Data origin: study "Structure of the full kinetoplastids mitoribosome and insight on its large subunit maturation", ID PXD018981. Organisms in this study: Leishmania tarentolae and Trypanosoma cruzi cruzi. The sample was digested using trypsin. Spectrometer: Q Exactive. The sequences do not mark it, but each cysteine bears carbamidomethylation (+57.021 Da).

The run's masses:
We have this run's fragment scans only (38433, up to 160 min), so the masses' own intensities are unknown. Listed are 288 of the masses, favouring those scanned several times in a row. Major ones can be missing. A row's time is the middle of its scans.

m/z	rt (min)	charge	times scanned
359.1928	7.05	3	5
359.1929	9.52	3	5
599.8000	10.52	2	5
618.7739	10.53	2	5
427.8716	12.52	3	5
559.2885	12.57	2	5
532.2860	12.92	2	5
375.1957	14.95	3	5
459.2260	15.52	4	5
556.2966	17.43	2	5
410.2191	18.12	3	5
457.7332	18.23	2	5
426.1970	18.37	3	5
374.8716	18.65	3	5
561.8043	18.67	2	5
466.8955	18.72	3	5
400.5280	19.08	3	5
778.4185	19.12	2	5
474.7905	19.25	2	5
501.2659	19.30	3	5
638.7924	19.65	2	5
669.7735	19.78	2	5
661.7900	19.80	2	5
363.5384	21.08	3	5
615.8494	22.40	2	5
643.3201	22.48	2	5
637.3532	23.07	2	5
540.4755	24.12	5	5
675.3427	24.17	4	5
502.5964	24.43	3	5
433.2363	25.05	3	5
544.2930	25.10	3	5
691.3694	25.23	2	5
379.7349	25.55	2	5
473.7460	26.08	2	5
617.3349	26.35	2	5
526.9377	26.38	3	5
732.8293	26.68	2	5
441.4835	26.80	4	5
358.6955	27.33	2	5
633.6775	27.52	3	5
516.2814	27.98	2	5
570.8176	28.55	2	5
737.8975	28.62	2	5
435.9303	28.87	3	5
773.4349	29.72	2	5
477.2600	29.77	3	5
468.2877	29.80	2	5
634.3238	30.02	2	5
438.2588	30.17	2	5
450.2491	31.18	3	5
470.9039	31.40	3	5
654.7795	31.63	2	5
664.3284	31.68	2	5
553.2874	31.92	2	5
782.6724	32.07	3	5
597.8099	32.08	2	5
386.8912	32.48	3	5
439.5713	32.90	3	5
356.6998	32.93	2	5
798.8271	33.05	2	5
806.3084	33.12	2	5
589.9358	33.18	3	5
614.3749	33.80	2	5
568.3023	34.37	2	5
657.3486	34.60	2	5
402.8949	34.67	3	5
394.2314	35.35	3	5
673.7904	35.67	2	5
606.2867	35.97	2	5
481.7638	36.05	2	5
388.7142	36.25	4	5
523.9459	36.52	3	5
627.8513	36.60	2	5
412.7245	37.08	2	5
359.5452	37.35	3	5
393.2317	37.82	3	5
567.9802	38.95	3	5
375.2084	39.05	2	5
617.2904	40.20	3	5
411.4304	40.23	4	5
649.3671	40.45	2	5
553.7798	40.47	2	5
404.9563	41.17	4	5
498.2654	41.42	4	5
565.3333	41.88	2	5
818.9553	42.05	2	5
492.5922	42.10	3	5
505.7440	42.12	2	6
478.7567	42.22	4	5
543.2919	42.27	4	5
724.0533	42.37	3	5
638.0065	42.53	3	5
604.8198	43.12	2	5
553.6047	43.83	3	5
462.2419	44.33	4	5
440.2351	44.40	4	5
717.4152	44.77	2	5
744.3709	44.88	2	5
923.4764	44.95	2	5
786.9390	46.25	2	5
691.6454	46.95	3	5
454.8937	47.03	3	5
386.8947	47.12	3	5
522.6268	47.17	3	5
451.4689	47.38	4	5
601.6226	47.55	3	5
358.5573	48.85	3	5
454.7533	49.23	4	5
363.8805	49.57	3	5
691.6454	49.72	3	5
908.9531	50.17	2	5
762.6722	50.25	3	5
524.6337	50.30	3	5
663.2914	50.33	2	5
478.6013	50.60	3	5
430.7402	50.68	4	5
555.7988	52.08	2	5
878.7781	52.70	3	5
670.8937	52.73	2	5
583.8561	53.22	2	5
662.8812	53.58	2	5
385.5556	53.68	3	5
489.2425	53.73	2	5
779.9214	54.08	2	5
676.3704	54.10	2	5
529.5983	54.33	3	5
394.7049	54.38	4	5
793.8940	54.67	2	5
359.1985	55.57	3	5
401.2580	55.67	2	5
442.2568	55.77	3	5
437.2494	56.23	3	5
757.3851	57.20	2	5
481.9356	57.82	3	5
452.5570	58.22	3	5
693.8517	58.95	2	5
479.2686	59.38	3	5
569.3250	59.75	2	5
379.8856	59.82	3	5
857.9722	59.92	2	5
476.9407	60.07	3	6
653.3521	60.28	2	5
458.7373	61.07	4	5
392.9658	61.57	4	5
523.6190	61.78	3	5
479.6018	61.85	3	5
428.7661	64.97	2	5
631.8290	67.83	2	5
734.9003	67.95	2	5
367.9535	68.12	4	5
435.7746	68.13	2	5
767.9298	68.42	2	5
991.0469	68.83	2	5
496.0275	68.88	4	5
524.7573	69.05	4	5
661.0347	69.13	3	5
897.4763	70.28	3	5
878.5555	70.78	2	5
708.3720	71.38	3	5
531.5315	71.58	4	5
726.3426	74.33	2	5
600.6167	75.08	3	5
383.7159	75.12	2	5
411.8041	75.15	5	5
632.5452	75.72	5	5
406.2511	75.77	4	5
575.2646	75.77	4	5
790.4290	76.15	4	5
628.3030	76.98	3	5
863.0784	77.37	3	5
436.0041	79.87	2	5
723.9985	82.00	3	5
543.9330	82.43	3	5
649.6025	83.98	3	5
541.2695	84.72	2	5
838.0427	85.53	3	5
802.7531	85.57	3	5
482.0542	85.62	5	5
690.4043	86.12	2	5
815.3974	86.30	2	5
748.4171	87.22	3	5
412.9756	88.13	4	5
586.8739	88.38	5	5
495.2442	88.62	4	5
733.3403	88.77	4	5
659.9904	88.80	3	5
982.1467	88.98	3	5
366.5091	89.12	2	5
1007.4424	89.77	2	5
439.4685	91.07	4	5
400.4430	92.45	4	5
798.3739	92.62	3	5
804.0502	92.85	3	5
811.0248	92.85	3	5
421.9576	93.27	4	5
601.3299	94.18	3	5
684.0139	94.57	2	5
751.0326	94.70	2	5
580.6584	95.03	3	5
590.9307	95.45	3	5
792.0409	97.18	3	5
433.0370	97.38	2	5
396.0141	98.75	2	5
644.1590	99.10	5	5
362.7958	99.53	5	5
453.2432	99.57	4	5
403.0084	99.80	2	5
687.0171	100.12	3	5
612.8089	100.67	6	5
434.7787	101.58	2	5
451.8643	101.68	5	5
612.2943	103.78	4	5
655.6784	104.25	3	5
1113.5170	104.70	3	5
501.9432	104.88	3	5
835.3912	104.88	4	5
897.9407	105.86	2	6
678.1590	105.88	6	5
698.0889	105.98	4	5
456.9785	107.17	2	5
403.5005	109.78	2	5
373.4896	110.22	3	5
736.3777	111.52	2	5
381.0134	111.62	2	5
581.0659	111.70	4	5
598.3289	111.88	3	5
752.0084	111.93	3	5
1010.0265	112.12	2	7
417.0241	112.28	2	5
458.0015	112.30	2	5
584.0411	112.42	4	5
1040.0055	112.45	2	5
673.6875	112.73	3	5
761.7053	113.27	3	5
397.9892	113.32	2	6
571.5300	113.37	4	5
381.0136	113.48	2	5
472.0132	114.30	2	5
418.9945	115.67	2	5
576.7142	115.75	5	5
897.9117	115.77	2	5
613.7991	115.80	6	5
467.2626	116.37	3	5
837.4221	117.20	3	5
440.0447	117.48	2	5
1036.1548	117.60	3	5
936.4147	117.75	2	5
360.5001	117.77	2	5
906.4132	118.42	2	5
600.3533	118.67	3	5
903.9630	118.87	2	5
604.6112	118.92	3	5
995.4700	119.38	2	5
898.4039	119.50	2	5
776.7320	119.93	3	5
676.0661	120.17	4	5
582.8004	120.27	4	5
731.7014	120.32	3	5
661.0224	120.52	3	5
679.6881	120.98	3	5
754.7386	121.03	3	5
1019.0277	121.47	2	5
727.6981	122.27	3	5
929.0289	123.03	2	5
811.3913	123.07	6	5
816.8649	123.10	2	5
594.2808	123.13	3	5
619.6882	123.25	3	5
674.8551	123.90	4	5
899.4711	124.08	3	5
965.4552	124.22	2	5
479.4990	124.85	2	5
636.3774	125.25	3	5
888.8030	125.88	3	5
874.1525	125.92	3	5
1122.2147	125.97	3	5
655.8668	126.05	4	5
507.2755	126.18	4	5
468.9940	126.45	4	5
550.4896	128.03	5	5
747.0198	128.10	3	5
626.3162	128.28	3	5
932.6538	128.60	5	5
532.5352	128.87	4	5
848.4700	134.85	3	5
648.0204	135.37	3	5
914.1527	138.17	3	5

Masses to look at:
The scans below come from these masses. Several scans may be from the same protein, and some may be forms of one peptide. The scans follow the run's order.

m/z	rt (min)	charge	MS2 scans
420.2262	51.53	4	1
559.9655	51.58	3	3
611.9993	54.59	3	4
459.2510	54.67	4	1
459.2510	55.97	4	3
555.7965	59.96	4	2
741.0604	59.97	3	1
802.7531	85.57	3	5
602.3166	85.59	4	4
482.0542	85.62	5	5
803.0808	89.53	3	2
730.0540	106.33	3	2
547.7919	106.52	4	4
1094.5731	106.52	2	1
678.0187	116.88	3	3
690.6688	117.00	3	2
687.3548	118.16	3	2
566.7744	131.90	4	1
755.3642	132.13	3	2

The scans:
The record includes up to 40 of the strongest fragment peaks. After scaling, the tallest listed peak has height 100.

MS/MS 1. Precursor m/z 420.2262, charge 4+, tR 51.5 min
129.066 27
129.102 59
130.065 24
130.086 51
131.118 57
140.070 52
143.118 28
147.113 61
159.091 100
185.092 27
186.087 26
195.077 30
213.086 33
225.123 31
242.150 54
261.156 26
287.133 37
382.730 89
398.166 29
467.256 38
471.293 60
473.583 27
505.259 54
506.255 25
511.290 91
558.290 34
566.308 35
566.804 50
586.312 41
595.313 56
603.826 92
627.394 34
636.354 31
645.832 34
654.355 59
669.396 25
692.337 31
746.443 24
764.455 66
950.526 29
Peak labels: 129.102 -> y1-H2O; 130.086 -> y1-NH3; 147.113 -> y1; 159.091 -> W immonium; 186.087 -> internal-GQ; 225.123 -> b2-NH3; 242.150 -> b2; 261.156 -> y2; 287.133 -> internal-TGQ; 382.730 -> y6^2+; 467.256 -> y7-NH3^2+; 471.293 -> y4; 511.290 -> y8^2+; 566.804 -> y9-NH3^2+; 595.313 -> y10-NH3^2+; 603.826 -> y10^2+; 627.394 -> y5; 645.832 -> y11-NH3^2+; 654.355 -> y11^2+; 764.455 -> y6; 950.526 -> y7
Peptide candidates: {"LQETGQAWHRPINK": "high"}
Source protein: Uncharacterized protein (C3747_22g313, A0A2V2X822, Trypanosoma cruzi)

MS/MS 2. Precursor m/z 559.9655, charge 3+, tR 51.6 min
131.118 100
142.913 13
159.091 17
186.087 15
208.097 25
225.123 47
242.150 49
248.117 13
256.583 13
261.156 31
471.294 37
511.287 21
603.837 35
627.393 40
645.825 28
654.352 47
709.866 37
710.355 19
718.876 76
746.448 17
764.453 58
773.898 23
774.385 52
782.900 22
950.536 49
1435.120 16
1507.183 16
The same neutral mass as scan 1, in a different charge state and at about the same time. The peaks in common include scan 1's b2, y2, y4, y5, y6, y7, y8^2+ and y11^2+.
Peak labels: 159.091 -> W immonium; 186.087 -> internal-GQ; 225.123 -> b2-NH3; 242.150 -> b2; 261.156 -> y2; 471.294 -> y4; 511.287 -> y8^2+; 627.393 -> y5; 654.352 -> y11^2+; 709.866 -> y12-H2O^2+; 710.355 -> b7-H2O; 718.876 -> y12^2+; 764.453 -> y6; 773.898 -> y13-H2O^2+; 774.385 -> y13-NH3^2+; 782.900 -> y13^2+; 950.536 -> y7
Peptide candidates: {"LQETGQAWHRPINK": "high"}
Source protein: Uncharacterized protein (C3747_22g313, A0A2V2X822, Trypanosoma cruzi)

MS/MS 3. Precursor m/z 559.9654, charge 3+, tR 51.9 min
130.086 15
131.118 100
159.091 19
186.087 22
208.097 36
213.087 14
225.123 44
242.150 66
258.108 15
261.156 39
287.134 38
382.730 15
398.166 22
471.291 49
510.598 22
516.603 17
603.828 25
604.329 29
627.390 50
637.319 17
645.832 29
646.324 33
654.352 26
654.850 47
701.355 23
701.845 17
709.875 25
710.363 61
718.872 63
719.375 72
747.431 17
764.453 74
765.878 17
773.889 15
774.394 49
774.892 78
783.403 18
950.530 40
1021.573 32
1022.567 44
Same precursor as scan 2 and at about the same time. Shared peaks include scan 2's b2, y2, y4, y5, y6, y7, y11^2+ and y12^2+.
Peak labels: 130.086 -> y1-NH3; 159.091 -> W immonium; 186.087 -> internal-GQ; 225.123 -> b2-NH3; 242.150 -> b2; 258.108 -> internal-QE; 261.156 -> y2; 287.134 -> internal-TGQ; 382.730 -> y6^2+; 471.291 -> y4; 603.828 -> y10^2+; 604.329 -> y10^2+ iso1; 627.390 -> y5; 654.352 -> y11^2+; 709.875 -> y12-H2O^2+; 710.363 -> y12-NH3^2+; 718.872 -> y12^2+; 719.375 -> y12^2+ iso1; 747.431 -> y6-NH3; 764.453 -> y6; 774.394 -> y13-NH3^2+; 774.892 -> y13-NH3^2+ iso1; 950.530 -> y7; 1021.573 -> y8
Peptide candidates: {"LQETGQAWHRPINK": "high"}
Source protein: Uncharacterized protein (C3747_22g313, A0A2V2X822, Trypanosoma cruzi)

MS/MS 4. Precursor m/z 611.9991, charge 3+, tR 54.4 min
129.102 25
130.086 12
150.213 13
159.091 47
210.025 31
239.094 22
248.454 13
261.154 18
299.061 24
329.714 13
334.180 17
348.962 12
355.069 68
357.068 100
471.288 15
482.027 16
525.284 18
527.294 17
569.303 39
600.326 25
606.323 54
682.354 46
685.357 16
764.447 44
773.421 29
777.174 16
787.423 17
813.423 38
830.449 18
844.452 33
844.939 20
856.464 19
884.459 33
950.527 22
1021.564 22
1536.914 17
Relative to scan 1, the neutral mass is about 156.10 Da heavier. The peaks in common include scan 1's y2, y4, y6 and y7.
Peak labels: 129.102 -> y1-H2O; 130.086 -> y1-NH3; 159.091 -> W immonium; 261.154 -> y2; 334.180 -> b6-H2O^2+; 471.288 -> y4; 527.294 -> b4; 606.323 -> parent-NH3^3+; 682.354 -> b11^2+; 685.357 -> b6; 764.447 -> y6; 787.423 -> b13^2+; 813.423 -> b7; 830.449 -> y14-H2O^2+; 844.452 -> b14^2+; 856.464 -> a8; 884.459 -> b8; 950.527 -> y7; 1021.564 -> y8
Peptide candidates: {"RLQETGQAWHRPINK": "high"}
Source protein: Uncharacterized protein (C3747_22g313, A0A2V2X822, Trypanosoma cruzi)

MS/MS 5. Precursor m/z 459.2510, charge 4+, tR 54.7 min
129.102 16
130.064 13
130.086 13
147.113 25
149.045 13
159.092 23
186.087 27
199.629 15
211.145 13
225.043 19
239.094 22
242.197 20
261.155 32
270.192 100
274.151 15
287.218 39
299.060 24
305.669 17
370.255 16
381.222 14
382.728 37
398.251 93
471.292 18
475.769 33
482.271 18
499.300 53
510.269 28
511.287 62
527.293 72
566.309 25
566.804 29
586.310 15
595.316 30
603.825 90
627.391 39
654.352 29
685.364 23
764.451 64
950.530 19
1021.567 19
The same neutral mass as scan 4, in a different charge state and at about the same time. The peaks in common include that scan's b4, b6, y2, y4, y6, y7 and y8.
Peak labels: 129.102 -> y1-H2O; 130.086 -> y1-NH3; 147.113 -> y1; 159.092 -> W immonium; 186.087 -> internal-GQ; 199.629 -> b3^2+; 211.145 -> internal-PI; 242.197 -> a2; 261.155 -> y2; 270.192 -> b2; 305.669 -> b5-H2O^2+; 370.255 -> a3; 381.222 -> b3-NH3; 382.728 -> y6^2+; 398.251 -> b3; 471.292 -> y4; 475.769 -> y7^2+; 499.300 -> a4; 510.269 -> b4-NH3; 511.287 -> y8^2+; 527.293 -> b4; 566.804 -> y9-NH3^2+; 595.316 -> y10-NH3^2+; 603.825 -> y10^2+; 627.391 -> y5; 654.352 -> y11^2+; 685.364 -> b6; 764.451 -> y6; 950.530 -> y7; 1021.567 -> y8
Peptide candidates: {"RLQETGQAWHRPINK": "high"}
Source protein: Uncharacterized protein (C3747_22g313, A0A2V2X822, Trypanosoma cruzi)

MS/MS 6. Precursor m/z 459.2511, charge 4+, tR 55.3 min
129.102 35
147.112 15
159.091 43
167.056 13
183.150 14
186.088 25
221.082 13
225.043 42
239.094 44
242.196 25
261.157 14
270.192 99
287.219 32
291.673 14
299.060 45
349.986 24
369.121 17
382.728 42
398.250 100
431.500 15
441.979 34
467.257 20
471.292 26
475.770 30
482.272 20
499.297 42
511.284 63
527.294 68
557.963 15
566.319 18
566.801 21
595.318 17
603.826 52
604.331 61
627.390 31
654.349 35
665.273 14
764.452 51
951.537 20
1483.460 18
The same neutral mass as scan 4, in a different charge state. Shared peaks include scan 4's b4, y2, y4 and y6.
Peak labels: 129.102 -> y1-H2O; 147.112 -> y1; 159.091 -> W immonium; 186.088 -> internal-GQ; 242.196 -> a2; 261.157 -> y2; 270.192 -> b2; 382.728 -> y6^2+; 398.250 -> b3; 467.257 -> y7-NH3^2+; 471.292 -> y4; 475.770 -> y7^2+; 499.297 -> a4; 511.284 -> y8^2+; 527.294 -> b4; 566.801 -> y9-NH3^2+; 595.318 -> y10-NH3^2+; 603.826 -> y10^2+; 604.331 -> y10^2+ iso1; 627.390 -> y5; 654.349 -> y11^2+; 764.452 -> y6
Peptide candidates: {"RLQETGQAWHRPINK": "high"}
Source protein: Uncharacterized protein (C3747_22g313, A0A2V2X822, Trypanosoma cruzi)

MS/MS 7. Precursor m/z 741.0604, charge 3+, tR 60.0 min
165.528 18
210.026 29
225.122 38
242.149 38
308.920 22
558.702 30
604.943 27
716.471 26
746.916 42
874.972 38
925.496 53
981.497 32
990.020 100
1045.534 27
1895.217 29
Peak labels: 225.122 -> b2-NH3; 242.149 -> b2; 746.916 -> y12^2+; 874.972 -> y15^2+; 925.496 -> y16^2+; 981.497 -> y17-NH3^2+; 990.020 -> y17^2+; 1045.534 -> y18-NH3^2+
Peptide candidates: {"LQETGQAWHRPINKEAVSR as its M+1 isotope": "low"}
Source protein: Uncharacterized protein (C3747_22g313, A0A2V2X822, Trypanosoma cruzi), if the peptide is right

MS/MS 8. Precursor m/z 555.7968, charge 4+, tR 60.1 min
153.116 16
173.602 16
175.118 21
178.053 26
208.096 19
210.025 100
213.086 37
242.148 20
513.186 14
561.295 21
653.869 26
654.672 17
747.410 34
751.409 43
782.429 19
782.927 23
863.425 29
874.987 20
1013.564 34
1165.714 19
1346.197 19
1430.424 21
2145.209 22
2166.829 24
Relative to scan 1, the neutral mass is about 542.28 Da heavier. Shared peaks include scan 1's b2. Shifted by that mass, divided by the ion's charge: scan 1's y4 to 1013.564 (y9 here), y6^2+ to 653.869 (y11^2+ here), y8^2+ to 782.429 (y13^2+ here).
Peak labels: 175.118 -> y1; 242.148 -> b2; 561.295 -> y5; 653.869 -> y11^2+; 782.429 -> y13^2+; 782.927 -> y13^2+ iso1; 1013.564 -> y9
Peptide candidates: {"LQETGQAWHRPINKEAVSR": "fairly high"}
Source protein: Uncharacterized protein (C3747_22g313, A0A2V2X822, Trypanosoma cruzi)

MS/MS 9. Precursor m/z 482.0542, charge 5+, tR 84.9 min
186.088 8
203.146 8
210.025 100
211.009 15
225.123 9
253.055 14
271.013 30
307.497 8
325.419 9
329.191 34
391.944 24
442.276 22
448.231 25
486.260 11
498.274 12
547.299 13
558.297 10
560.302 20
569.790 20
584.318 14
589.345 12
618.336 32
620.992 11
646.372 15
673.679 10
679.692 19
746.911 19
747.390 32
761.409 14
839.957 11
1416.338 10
Peak labels: 225.123 -> b2-NH3; 448.231 -> y3; 486.260 -> y8-H2O^2+; 498.274 -> y12^3+; 547.299 -> y4; 560.302 -> y13^3+; 618.336 -> y5; 746.911 -> y12^2+; 839.957 -> y13^2+
Peptide candidates: {"LQETGQAWHRPINKEAVSRW": "fairly high"}
Source protein: Uncharacterized protein (C3747_22g313, A0A2V2X822, Trypanosoma cruzi)

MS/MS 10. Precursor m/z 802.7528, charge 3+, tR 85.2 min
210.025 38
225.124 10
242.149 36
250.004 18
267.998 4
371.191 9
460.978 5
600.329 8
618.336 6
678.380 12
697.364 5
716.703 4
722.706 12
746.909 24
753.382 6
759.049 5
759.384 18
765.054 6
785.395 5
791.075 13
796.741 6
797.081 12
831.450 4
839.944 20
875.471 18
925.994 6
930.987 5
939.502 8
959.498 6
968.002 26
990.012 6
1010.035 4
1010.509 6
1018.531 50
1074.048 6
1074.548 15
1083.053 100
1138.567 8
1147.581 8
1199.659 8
The same neutral mass as scan 9, at another charge and at about the same time. The peaks in common include that scan's y5, y12^2+ and y13^2+.
Peak labels: 225.124 -> b2-NH3; 242.149 -> b2; 371.191 -> b3; 600.329 -> y10^2+; 618.336 -> y5; 678.380 -> y11^2+; 746.909 -> y12^2+; 765.054 -> y19^3+; 796.741 -> parent-H2O^3+; 797.081 -> parent-NH3^3+; 839.944 -> y13^2+; 875.471 -> y7; 930.987 -> y15-NH3^2+; 939.502 -> y15^2+; 959.498 -> y16-NH3^2+; 968.002 -> y16^2+; 1018.531 -> y17^2+; 1074.048 -> y18-H2O^2+; 1074.548 -> y18-NH3^2+; 1083.053 -> y18^2+; 1138.567 -> y19-NH3^2+; 1199.659 -> y10
Peptide candidates: {"LQETGQAWHRPINKEAVSRW": "high"}
Source protein: Uncharacterized protein (C3747_22g313, A0A2V2X822, Trypanosoma cruzi)

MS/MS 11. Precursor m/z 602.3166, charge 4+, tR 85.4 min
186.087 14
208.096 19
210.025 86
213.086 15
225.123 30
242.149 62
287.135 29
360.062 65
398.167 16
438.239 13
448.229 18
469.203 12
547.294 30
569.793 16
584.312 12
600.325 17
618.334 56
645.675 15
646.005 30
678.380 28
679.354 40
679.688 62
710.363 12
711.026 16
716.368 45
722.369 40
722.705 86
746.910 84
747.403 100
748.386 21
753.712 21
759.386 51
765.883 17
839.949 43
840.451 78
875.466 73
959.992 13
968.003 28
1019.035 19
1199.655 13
Same neutral mass as scan 10, at another charge and at about the same time. The peaks in common include that scan's y5, y7, y10, y10^2+, y11^2+, y12^2+, y13^2+ and y16^2+.
Peak labels: 186.087 -> internal-GQ; 225.123 -> b2-NH3; 242.149 -> b2; 287.135 -> internal-TGQ; 438.239 -> y7^2+; 448.229 -> y3; 547.294 -> y4; 600.325 -> y10^2+; 618.334 -> y5; 645.675 -> y16^3+; 646.005 -> y16^3+ iso1; 678.380 -> y11^2+; 679.354 -> y17^3+; 679.688 -> y17^3+ iso1; 722.369 -> y18^3+; 722.705 -> y18^3+ iso1; 746.910 -> y12^2+; 839.949 -> y13^2+; 840.451 -> y13^2+ iso1; 875.466 -> y7; 968.003 -> y16^2+; 1199.655 -> y10
Peptide candidates: {"LQETGQAWHRPINKEAVSRW": "high"}
Source protein: Uncharacterized protein (C3747_22g313, A0A2V2X822, Trypanosoma cruzi)

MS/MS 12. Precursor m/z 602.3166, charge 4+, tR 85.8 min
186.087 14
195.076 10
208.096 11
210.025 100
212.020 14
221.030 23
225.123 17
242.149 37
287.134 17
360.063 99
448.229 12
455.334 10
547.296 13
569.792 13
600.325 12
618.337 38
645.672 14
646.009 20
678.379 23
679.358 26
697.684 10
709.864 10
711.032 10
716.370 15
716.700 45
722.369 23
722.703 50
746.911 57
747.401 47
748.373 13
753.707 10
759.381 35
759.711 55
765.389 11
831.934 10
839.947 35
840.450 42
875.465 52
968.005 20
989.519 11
Same precursor as scan 11 and at about the same time. The peaks in common include scan 11's y10^2+, y11^2+, y12^2+, y13^2+, y16^2+, y16^3+, y17^3+ and y18^3+.
Peak labels: 225.123 -> b2-NH3; 242.149 -> b2; 287.134 -> internal-TGQ; 448.229 -> y3; 547.296 -> y4; 600.325 -> y10^2+; 618.337 -> y5; 645.672 -> y16^3+; 646.009 -> y16^3+ iso1; 678.379 -> y11^2+; 679.358 -> y17^3+; 722.369 -> y18^3+; 722.703 -> y18^3+ iso1; 746.911 -> y12^2+; 839.947 -> y13^2+; 840.450 -> y13^2+ iso1; 875.465 -> y7; 968.005 -> y16^2+; 989.519 -> y8
Peptide candidates: {"LQETGQAWHRPINKEAVSRW": "high"}
Source protein: Uncharacterized protein (C3747_22g313, A0A2V2X822, Trypanosoma cruzi)

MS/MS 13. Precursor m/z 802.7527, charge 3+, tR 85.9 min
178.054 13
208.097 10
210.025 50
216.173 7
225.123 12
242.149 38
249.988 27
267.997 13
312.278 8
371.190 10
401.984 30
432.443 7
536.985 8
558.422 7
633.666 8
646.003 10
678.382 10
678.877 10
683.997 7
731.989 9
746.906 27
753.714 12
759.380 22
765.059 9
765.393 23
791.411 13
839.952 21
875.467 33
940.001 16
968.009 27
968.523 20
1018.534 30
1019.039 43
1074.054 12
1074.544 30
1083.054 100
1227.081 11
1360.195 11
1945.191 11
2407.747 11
Same precursor as scan 10. The peaks in common include that scan's y7, y11^2+, y12^2+, y13^2+, y16^2+, y17^2+, y18^2+ and y19^3+.
Peak labels: 225.123 -> b2-NH3; 242.149 -> b2; 371.190 -> b3; 678.382 -> y11^2+; 678.877 -> y11^2+ iso1; 746.906 -> y12^2+; 765.059 -> y19^3+; 765.393 -> y19^3+ iso1; 839.952 -> y13^2+; 875.467 -> y7; 968.009 -> y16^2+; 1018.534 -> y17^2+; 1019.039 -> y17^2+ iso1; 1074.054 -> y18-H2O^2+; 1074.544 -> y18-NH3^2+; 1083.054 -> y18^2+
Peptide candidates: {"LQETGQAWHRPINKEAVSRW": "fairly high"}
Source protein: Uncharacterized protein (C3747_22g313, A0A2V2X822, Trypanosoma cruzi)

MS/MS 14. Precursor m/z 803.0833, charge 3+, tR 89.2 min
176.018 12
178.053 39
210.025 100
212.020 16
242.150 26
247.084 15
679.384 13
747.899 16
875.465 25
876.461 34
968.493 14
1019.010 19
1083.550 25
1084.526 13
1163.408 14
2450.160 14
Relative to scan 11, this peptide measures about 0.99 Da heavier. Shared peaks include that scan's b2 and y7. Moved by the same mass, divided by the ion's charge: scan 11's y16^2+ to 968.493.
Peak labels: 242.150 -> b2; 875.465 -> y7; 968.493 -> y16^2+; 1019.010 -> y17^2+; 1083.550 -> y18^2+
Peptide candidates: {"LQETGQAWHRPIN[Deamidated]KEAVSRW": "low"}
Source protein: Uncharacterized protein (C3747_22g313, A0A2V2X822, Trypanosoma cruzi), if the peptide is right

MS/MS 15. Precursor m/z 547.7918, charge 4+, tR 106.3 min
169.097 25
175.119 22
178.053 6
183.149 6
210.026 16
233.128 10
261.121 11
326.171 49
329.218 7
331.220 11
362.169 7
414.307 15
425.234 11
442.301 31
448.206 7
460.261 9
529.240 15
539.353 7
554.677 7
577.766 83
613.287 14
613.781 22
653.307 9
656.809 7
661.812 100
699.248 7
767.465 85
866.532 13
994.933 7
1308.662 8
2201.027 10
Peak labels: 169.097 -> internal-PA; 175.119 -> y1; 233.128 -> internal-PY-CO; 261.121 -> internal-PY; 326.171 -> internal-PLD; 329.218 -> b3; 331.220 -> y2; 362.169 -> internal-PYT; 414.307 -> a4; 442.301 -> b4; 460.261 -> y3; 529.240 -> y8^2+; 539.353 -> b5; 577.766 -> y9^2+; 613.287 -> y10^2+; 661.812 -> y11^2+; 767.465 -> b7; 866.532 -> b8
Peptide candidates: {"KVTLPLDVPAPYTSMDERR": "high"}
Source protein: Uncharacterized protein (C3747_22g313, A0A2V2X822, Trypanosoma cruzi)

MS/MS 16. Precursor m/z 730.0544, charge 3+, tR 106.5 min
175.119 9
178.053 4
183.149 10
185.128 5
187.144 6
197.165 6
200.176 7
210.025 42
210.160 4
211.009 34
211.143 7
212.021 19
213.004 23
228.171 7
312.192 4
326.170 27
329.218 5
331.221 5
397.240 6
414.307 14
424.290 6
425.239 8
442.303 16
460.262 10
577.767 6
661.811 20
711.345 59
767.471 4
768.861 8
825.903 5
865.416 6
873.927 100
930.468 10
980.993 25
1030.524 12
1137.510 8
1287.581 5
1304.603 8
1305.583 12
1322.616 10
The same neutral mass as scan 15, at another charge and at about the same time. Recurring here: that scan's b3, b4, b7, y1, y2, y3, y9^2+ and y11^2+.
Peak labels: 175.119 -> y1; 200.176 -> a2; 210.160 -> b2-H2O; 211.143 -> b2-NH3; 228.171 -> b2; 312.192 -> b3-NH3; 326.170 -> internal-PLD; 329.218 -> b3; 331.221 -> y2; 414.307 -> a4; 424.290 -> b4-H2O; 425.239 -> internal-PLDV; 442.303 -> b4; 460.262 -> y3; 577.767 -> y9^2+; 661.811 -> y11^2+; 711.345 -> y12^2+; 767.471 -> b7; 768.861 -> y13^2+; 865.416 -> y15-NH3^2+; 873.927 -> y15^2+; 930.468 -> y16^2+; 980.993 -> y17^2+; 1030.524 -> y18^2+; 1304.603 -> y11-H2O; 1305.583 -> y11-NH3; 1322.616 -> y11
Peptide candidates: {"KVTLPLDVPAPYTSMDERR": "high"}
Source protein: Uncharacterized protein (C3747_22g313, A0A2V2X822, Trypanosoma cruzi)

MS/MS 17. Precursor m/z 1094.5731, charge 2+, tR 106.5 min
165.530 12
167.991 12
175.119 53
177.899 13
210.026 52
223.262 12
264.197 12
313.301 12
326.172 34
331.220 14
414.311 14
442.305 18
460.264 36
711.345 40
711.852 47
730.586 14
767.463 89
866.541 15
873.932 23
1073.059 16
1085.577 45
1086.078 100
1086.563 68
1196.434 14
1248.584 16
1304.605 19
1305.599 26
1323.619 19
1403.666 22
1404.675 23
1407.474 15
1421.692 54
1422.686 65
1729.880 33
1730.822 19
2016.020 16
Same neutral mass as scan 15, in a different charge state and at about the same time. Shared peaks include that scan's b4, b7, b8, y1, y2 and y3.
Peak labels: 175.119 -> y1; 326.172 -> internal-PLD; 331.220 -> y2; 414.311 -> a4; 442.305 -> b4; 460.264 -> y3; 711.345 -> y12^2+; 711.852 -> y12^2+ iso1; 767.463 -> b7; 866.541 -> b8; 873.932 -> y15^2+; 1085.577 -> parent-H2O^2+; 1086.078 -> parent-NH3^2+; 1304.605 -> y11-H2O; 1305.599 -> y11-NH3; 1403.666 -> y12-H2O; 1404.675 -> y12-NH3; 1421.692 -> y12; 1422.686 -> y12 iso1
Peptide candidates: {"KVTLPLDVPAPYTSMDERR": "fairly high"}
Source protein: Uncharacterized protein (C3747_22g313, A0A2V2X822, Trypanosoma cruzi)

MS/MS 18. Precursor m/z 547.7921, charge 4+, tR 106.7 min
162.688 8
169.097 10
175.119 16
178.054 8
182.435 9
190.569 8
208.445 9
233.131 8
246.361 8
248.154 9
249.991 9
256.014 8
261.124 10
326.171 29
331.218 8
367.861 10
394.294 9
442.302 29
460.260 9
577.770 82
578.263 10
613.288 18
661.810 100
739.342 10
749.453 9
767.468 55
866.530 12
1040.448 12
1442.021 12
Same precursor as scan 15 and at about the same time. The peaks in common include scan 15's b7, b8, y1, y2, y3, y9^2+, y10^2+ and y11^2+.
Peak labels: 169.097 -> internal-PA; 175.119 -> y1; 233.131 -> internal-PY-CO; 261.124 -> internal-PY; 326.171 -> internal-PLD; 331.218 -> y2; 442.302 -> b4; 460.260 -> y3; 577.770 -> y9^2+; 613.288 -> y10^2+; 661.810 -> y11^2+; 749.453 -> b7-H2O; 767.468 -> b7; 866.530 -> b8; 1040.448 -> y8-NH3
Peptide candidates: {"KVTLPLDVPAPYTSMDERR": "fairly high"}
Source protein: Uncharacterized protein (C3747_22g313, A0A2V2X822, Trypanosoma cruzi)

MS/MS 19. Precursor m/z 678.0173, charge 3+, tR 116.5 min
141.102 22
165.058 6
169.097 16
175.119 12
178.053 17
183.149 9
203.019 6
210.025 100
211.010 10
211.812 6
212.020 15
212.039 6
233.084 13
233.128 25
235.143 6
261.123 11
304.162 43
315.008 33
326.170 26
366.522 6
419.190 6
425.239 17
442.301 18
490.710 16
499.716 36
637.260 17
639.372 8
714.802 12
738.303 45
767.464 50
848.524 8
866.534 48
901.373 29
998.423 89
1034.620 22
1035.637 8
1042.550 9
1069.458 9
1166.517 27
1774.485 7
Compared with scan 17, the neutral mass is about 156.10 Da lighter. Recurring here: scan 17's b4, b7, b8 and y1. Shifted by that mass: that scan's y3 to 304.162 (y2 here).
Peak labels: 141.102 -> internal-PA-CO; 169.097 -> internal-PA; 175.119 -> y1; 233.128 -> internal-PY-CO; 261.123 -> internal-PY; 304.162 -> y2; 326.170 -> internal-PLD; 419.190 -> y3; 425.239 -> internal-PLDV; 442.301 -> b4; 490.710 -> y8-H2O^2+; 499.716 -> y8^2+; 637.260 -> y5; 738.303 -> y6; 767.464 -> b7; 848.524 -> b8-H2O; 866.534 -> b8; 901.373 -> y7; 998.423 -> y8; 1034.620 -> b10; 1069.458 -> y9; 1166.517 -> y10
Peptide candidates: {"KVTLPLDVPAPYTSMDER": "high"}
Source protein: Uncharacterized protein (C3747_22g313, A0A2V2X822, Trypanosoma cruzi)

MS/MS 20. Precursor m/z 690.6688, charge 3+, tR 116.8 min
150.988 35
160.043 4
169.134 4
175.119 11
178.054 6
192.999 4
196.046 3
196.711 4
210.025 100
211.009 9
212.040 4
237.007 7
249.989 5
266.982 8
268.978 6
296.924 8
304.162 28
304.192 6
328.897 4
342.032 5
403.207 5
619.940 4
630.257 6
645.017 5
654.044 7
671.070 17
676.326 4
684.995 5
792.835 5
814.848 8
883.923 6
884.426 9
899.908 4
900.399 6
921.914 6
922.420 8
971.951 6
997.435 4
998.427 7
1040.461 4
Peak labels: 175.119 -> y1; 304.162 -> y2; 403.207 -> b7^2+; 684.995 -> parent-NH3^3+; 814.848 -> y14^2+; 883.923 -> b16^2+; 884.426 -> b16^2+ iso1; 921.914 -> y16^2+; 922.420 -> y16^2+ iso1; 998.427 -> y8
Peptide candidates: {"KVTLPLDVPAPYTSMDER and a calcium ion in place of two protons (+37.947 Da), position not fixed by the fragments": "low"}
Source protein: Uncharacterized protein (C3747_22g313, A0A2V2X822, Trypanosoma cruzi), if the peptide is right

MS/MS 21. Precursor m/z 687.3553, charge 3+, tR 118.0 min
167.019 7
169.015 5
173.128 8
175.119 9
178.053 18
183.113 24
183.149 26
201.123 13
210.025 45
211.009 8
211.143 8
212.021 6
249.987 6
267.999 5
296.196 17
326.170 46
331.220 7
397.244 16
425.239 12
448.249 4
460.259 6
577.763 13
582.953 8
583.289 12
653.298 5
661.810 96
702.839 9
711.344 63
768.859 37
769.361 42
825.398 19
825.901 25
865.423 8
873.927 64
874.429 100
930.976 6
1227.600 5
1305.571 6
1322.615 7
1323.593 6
Relative to scan 17, the neutral mass is about 128.09 Da lighter. The peaks in common include scan 17's y1, y2, y3, y12^2+ and y15^2+.
Peak labels: 173.128 -> a2; 175.119 -> y1; 183.113 -> b2-H2O; 183.149 -> internal-LP-CO; 201.123 -> b2; 211.143 -> internal-LP; 296.196 -> b3-H2O; 326.170 -> internal-PLD; 331.220 -> y2; 425.239 -> internal-PLDV; 460.259 -> y3; 577.763 -> y9^2+; 582.953 -> y15^3+; 583.289 -> y15^3+ iso1; 653.298 -> y11-NH3^2+; 661.810 -> y11^2+; 711.344 -> y12^2+; 768.859 -> y13^2+; 769.361 -> y13^2+ iso1; 825.398 -> y14^2+; 825.901 -> y14^2+ iso1; 873.927 -> y15^2+; 874.429 -> y15^2+ iso1; 1322.615 -> y11
Peptide candidates: {"VTLPLDVPAPYTSMDERR": "high"}
Source protein: Uncharacterized protein (C3747_22g313, A0A2V2X822, Trypanosoma cruzi)

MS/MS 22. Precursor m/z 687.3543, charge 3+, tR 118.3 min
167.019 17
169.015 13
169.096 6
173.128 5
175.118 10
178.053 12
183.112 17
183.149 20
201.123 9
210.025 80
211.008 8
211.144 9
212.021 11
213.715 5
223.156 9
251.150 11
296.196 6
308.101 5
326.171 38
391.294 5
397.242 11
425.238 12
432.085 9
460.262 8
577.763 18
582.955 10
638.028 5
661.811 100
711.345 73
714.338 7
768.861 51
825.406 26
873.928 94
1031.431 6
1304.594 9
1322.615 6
Same precursor as scan 21 and at about the same time. Shared peaks include scan 21's y9^2+, y11, y11^2+, y12^2+, y13^2+, y14^2+, y15^2+ and y15^3+.
Peak labels: 169.096 -> internal-PA; 173.128 -> a2; 175.118 -> y1; 183.112 -> b2-H2O; 183.149 -> internal-LP-CO; 201.123 -> b2; 211.144 -> internal-LP; 296.196 -> b3-H2O; 326.171 -> internal-PLD; 425.238 -> internal-PLDV; 460.262 -> y3; 577.763 -> y9^2+; 582.955 -> y15^3+; 661.811 -> y11^2+; 711.345 -> y12^2+; 768.861 -> y13^2+; 825.406 -> y14^2+; 873.928 -> y15^2+; 1304.594 -> y11-H2O; 1322.615 -> y11
Peptide candidates: {"VTLPLDVPAPYTSMDERR": "high"}
Source protein: Uncharacterized protein (C3747_22g313, A0A2V2X822, Trypanosoma cruzi)

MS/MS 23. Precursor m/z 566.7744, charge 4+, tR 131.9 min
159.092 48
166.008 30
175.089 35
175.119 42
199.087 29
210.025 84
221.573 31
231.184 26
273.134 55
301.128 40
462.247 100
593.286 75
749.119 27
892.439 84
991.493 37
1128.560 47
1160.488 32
Peak labels: 159.092 -> W immonium; 175.119 -> y1; 273.134 -> a2; 301.128 -> b2; 462.247 -> y3; 593.286 -> y4; 892.439 -> y7; 991.493 -> y8; 1128.560 -> y9
Peptide candidates: {"NWMAYLDNKHVAEVMWTR": "fairly high"}
Source protein: Uncharacterized protein (C3747_22g313, A0A2V2X822, Trypanosoma cruzi)

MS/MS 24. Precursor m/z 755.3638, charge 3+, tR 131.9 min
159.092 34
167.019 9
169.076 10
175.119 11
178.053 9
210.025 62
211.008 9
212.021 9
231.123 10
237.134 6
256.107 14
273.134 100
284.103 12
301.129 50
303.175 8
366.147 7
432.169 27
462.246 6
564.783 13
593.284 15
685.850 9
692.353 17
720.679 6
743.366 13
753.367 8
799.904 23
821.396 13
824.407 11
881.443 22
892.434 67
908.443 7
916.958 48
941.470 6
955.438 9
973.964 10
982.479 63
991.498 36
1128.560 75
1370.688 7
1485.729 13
The same neutral mass as scan 23, at another charge and at about the same time. Recurring here: scan 23's b2, y1, y3, y4, y7, y8 and y9.
Peak labels: 159.092 -> W immonium; 175.119 -> y1; 237.134 -> internal-HV; 273.134 -> a2; 284.103 -> b2-NH3; 301.129 -> b2; 366.147 -> internal-MAY; 432.169 -> b3; 462.246 -> y3; 564.783 -> y9^2+; 593.284 -> y4; 685.850 -> y11^2+; 692.353 -> y5; 743.366 -> y12^2+; 799.904 -> y13^2+; 821.396 -> y6; 881.443 -> y14^2+; 892.434 -> y7; 908.443 -> y15-NH3^2+; 916.958 -> y15^2+; 973.964 -> y16-NH3^2+; 982.479 -> y16^2+; 991.498 -> y8; 1128.560 -> y9; 1370.688 -> y11; 1485.729 -> y12
Peptide candidates: {"NWMAYLDNKHVAEVMWTR": "high"}
Source protein: Uncharacterized protein (C3747_22g313, A0A2V2X822, Trypanosoma cruzi)

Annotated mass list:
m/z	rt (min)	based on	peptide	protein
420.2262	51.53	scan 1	LQETGQAWHRPINK	Uncharacterized protein (A0A2V2X822)
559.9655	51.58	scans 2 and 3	LQETGQAWHRPINK	Uncharacterized protein (A0A2V2X822)
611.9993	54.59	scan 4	RLQETGQAWHRPINK	Uncharacterized protein (A0A2V2X822)
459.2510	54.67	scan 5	RLQETGQAWHRPINK	Uncharacterized protein (A0A2V2X822)
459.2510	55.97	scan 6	RLQETGQAWHRPINK	Uncharacterized protein (A0A2V2X822)
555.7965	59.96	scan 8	LQETGQAWHRPINKEAVSR	Uncharacterized protein (A0A2V2X822)
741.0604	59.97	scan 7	LQETGQAWHRPINKEAVSR as its M+1 isotope (uncertain)	Uncharacterized protein (A0A2V2X822), if the peptide is right
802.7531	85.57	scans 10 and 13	LQETGQAWHRPINKEAVSRW	Uncharacterized protein (A0A2V2X822)
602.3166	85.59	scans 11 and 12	LQETGQAWHRPINKEAVSRW	Uncharacterized protein (A0A2V2X822)
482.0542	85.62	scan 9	LQETGQAWHRPINKEAVSRW	Uncharacterized protein (A0A2V2X822)
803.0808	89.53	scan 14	LQETGQAWHRPIN[Deamidated]KEAVSRW (uncertain)	Uncharacterized protein (A0A2V2X822), if the peptide is right
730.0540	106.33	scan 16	KVTLPLDVPAPYTSMDERR	Uncharacterized protein (A0A2V2X822)
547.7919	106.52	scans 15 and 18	KVTLPLDVPAPYTSMDERR	Uncharacterized protein (A0A2V2X822)
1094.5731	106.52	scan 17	KVTLPLDVPAPYTSMDERR	Uncharacterized protein (A0A2V2X822)
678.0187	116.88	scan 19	KVTLPLDVPAPYTSMDER	Uncharacterized protein (A0A2V2X822)
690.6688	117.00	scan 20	KVTLPLDVPAPYTSMDER with a calcium ion in place of two protons (+37.947 Da) (unlocalised) (only a guess)	Uncharacterized protein (A0A2V2X822), if the peptide is right
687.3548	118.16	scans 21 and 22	VTLPLDVPAPYTSMDERR	Uncharacterized protein (A0A2V2X822)
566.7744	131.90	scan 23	NWMAYLDNKHVAEVMWTR	Uncharacterized protein (A0A2V2X822)
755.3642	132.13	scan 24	NWMAYLDNKHVAEVMWTR	Uncharacterized protein (A0A2V2X822)

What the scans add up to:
- Scans 1, 2, 3, 4, 5, 6, 8, 9, 10, 11, 12, 13, 15, 16, 17, 18, 19, 21, 22, 23 and 24: 8 peptides of Uncharacterized protein (C3747_22g313, A0A2V2X822, Trypanosoma cruzi). These scans cover residues 221-239, 244-261 and 273-293 of its 293 residues. Scans 7, 14 and 20 may belong here too.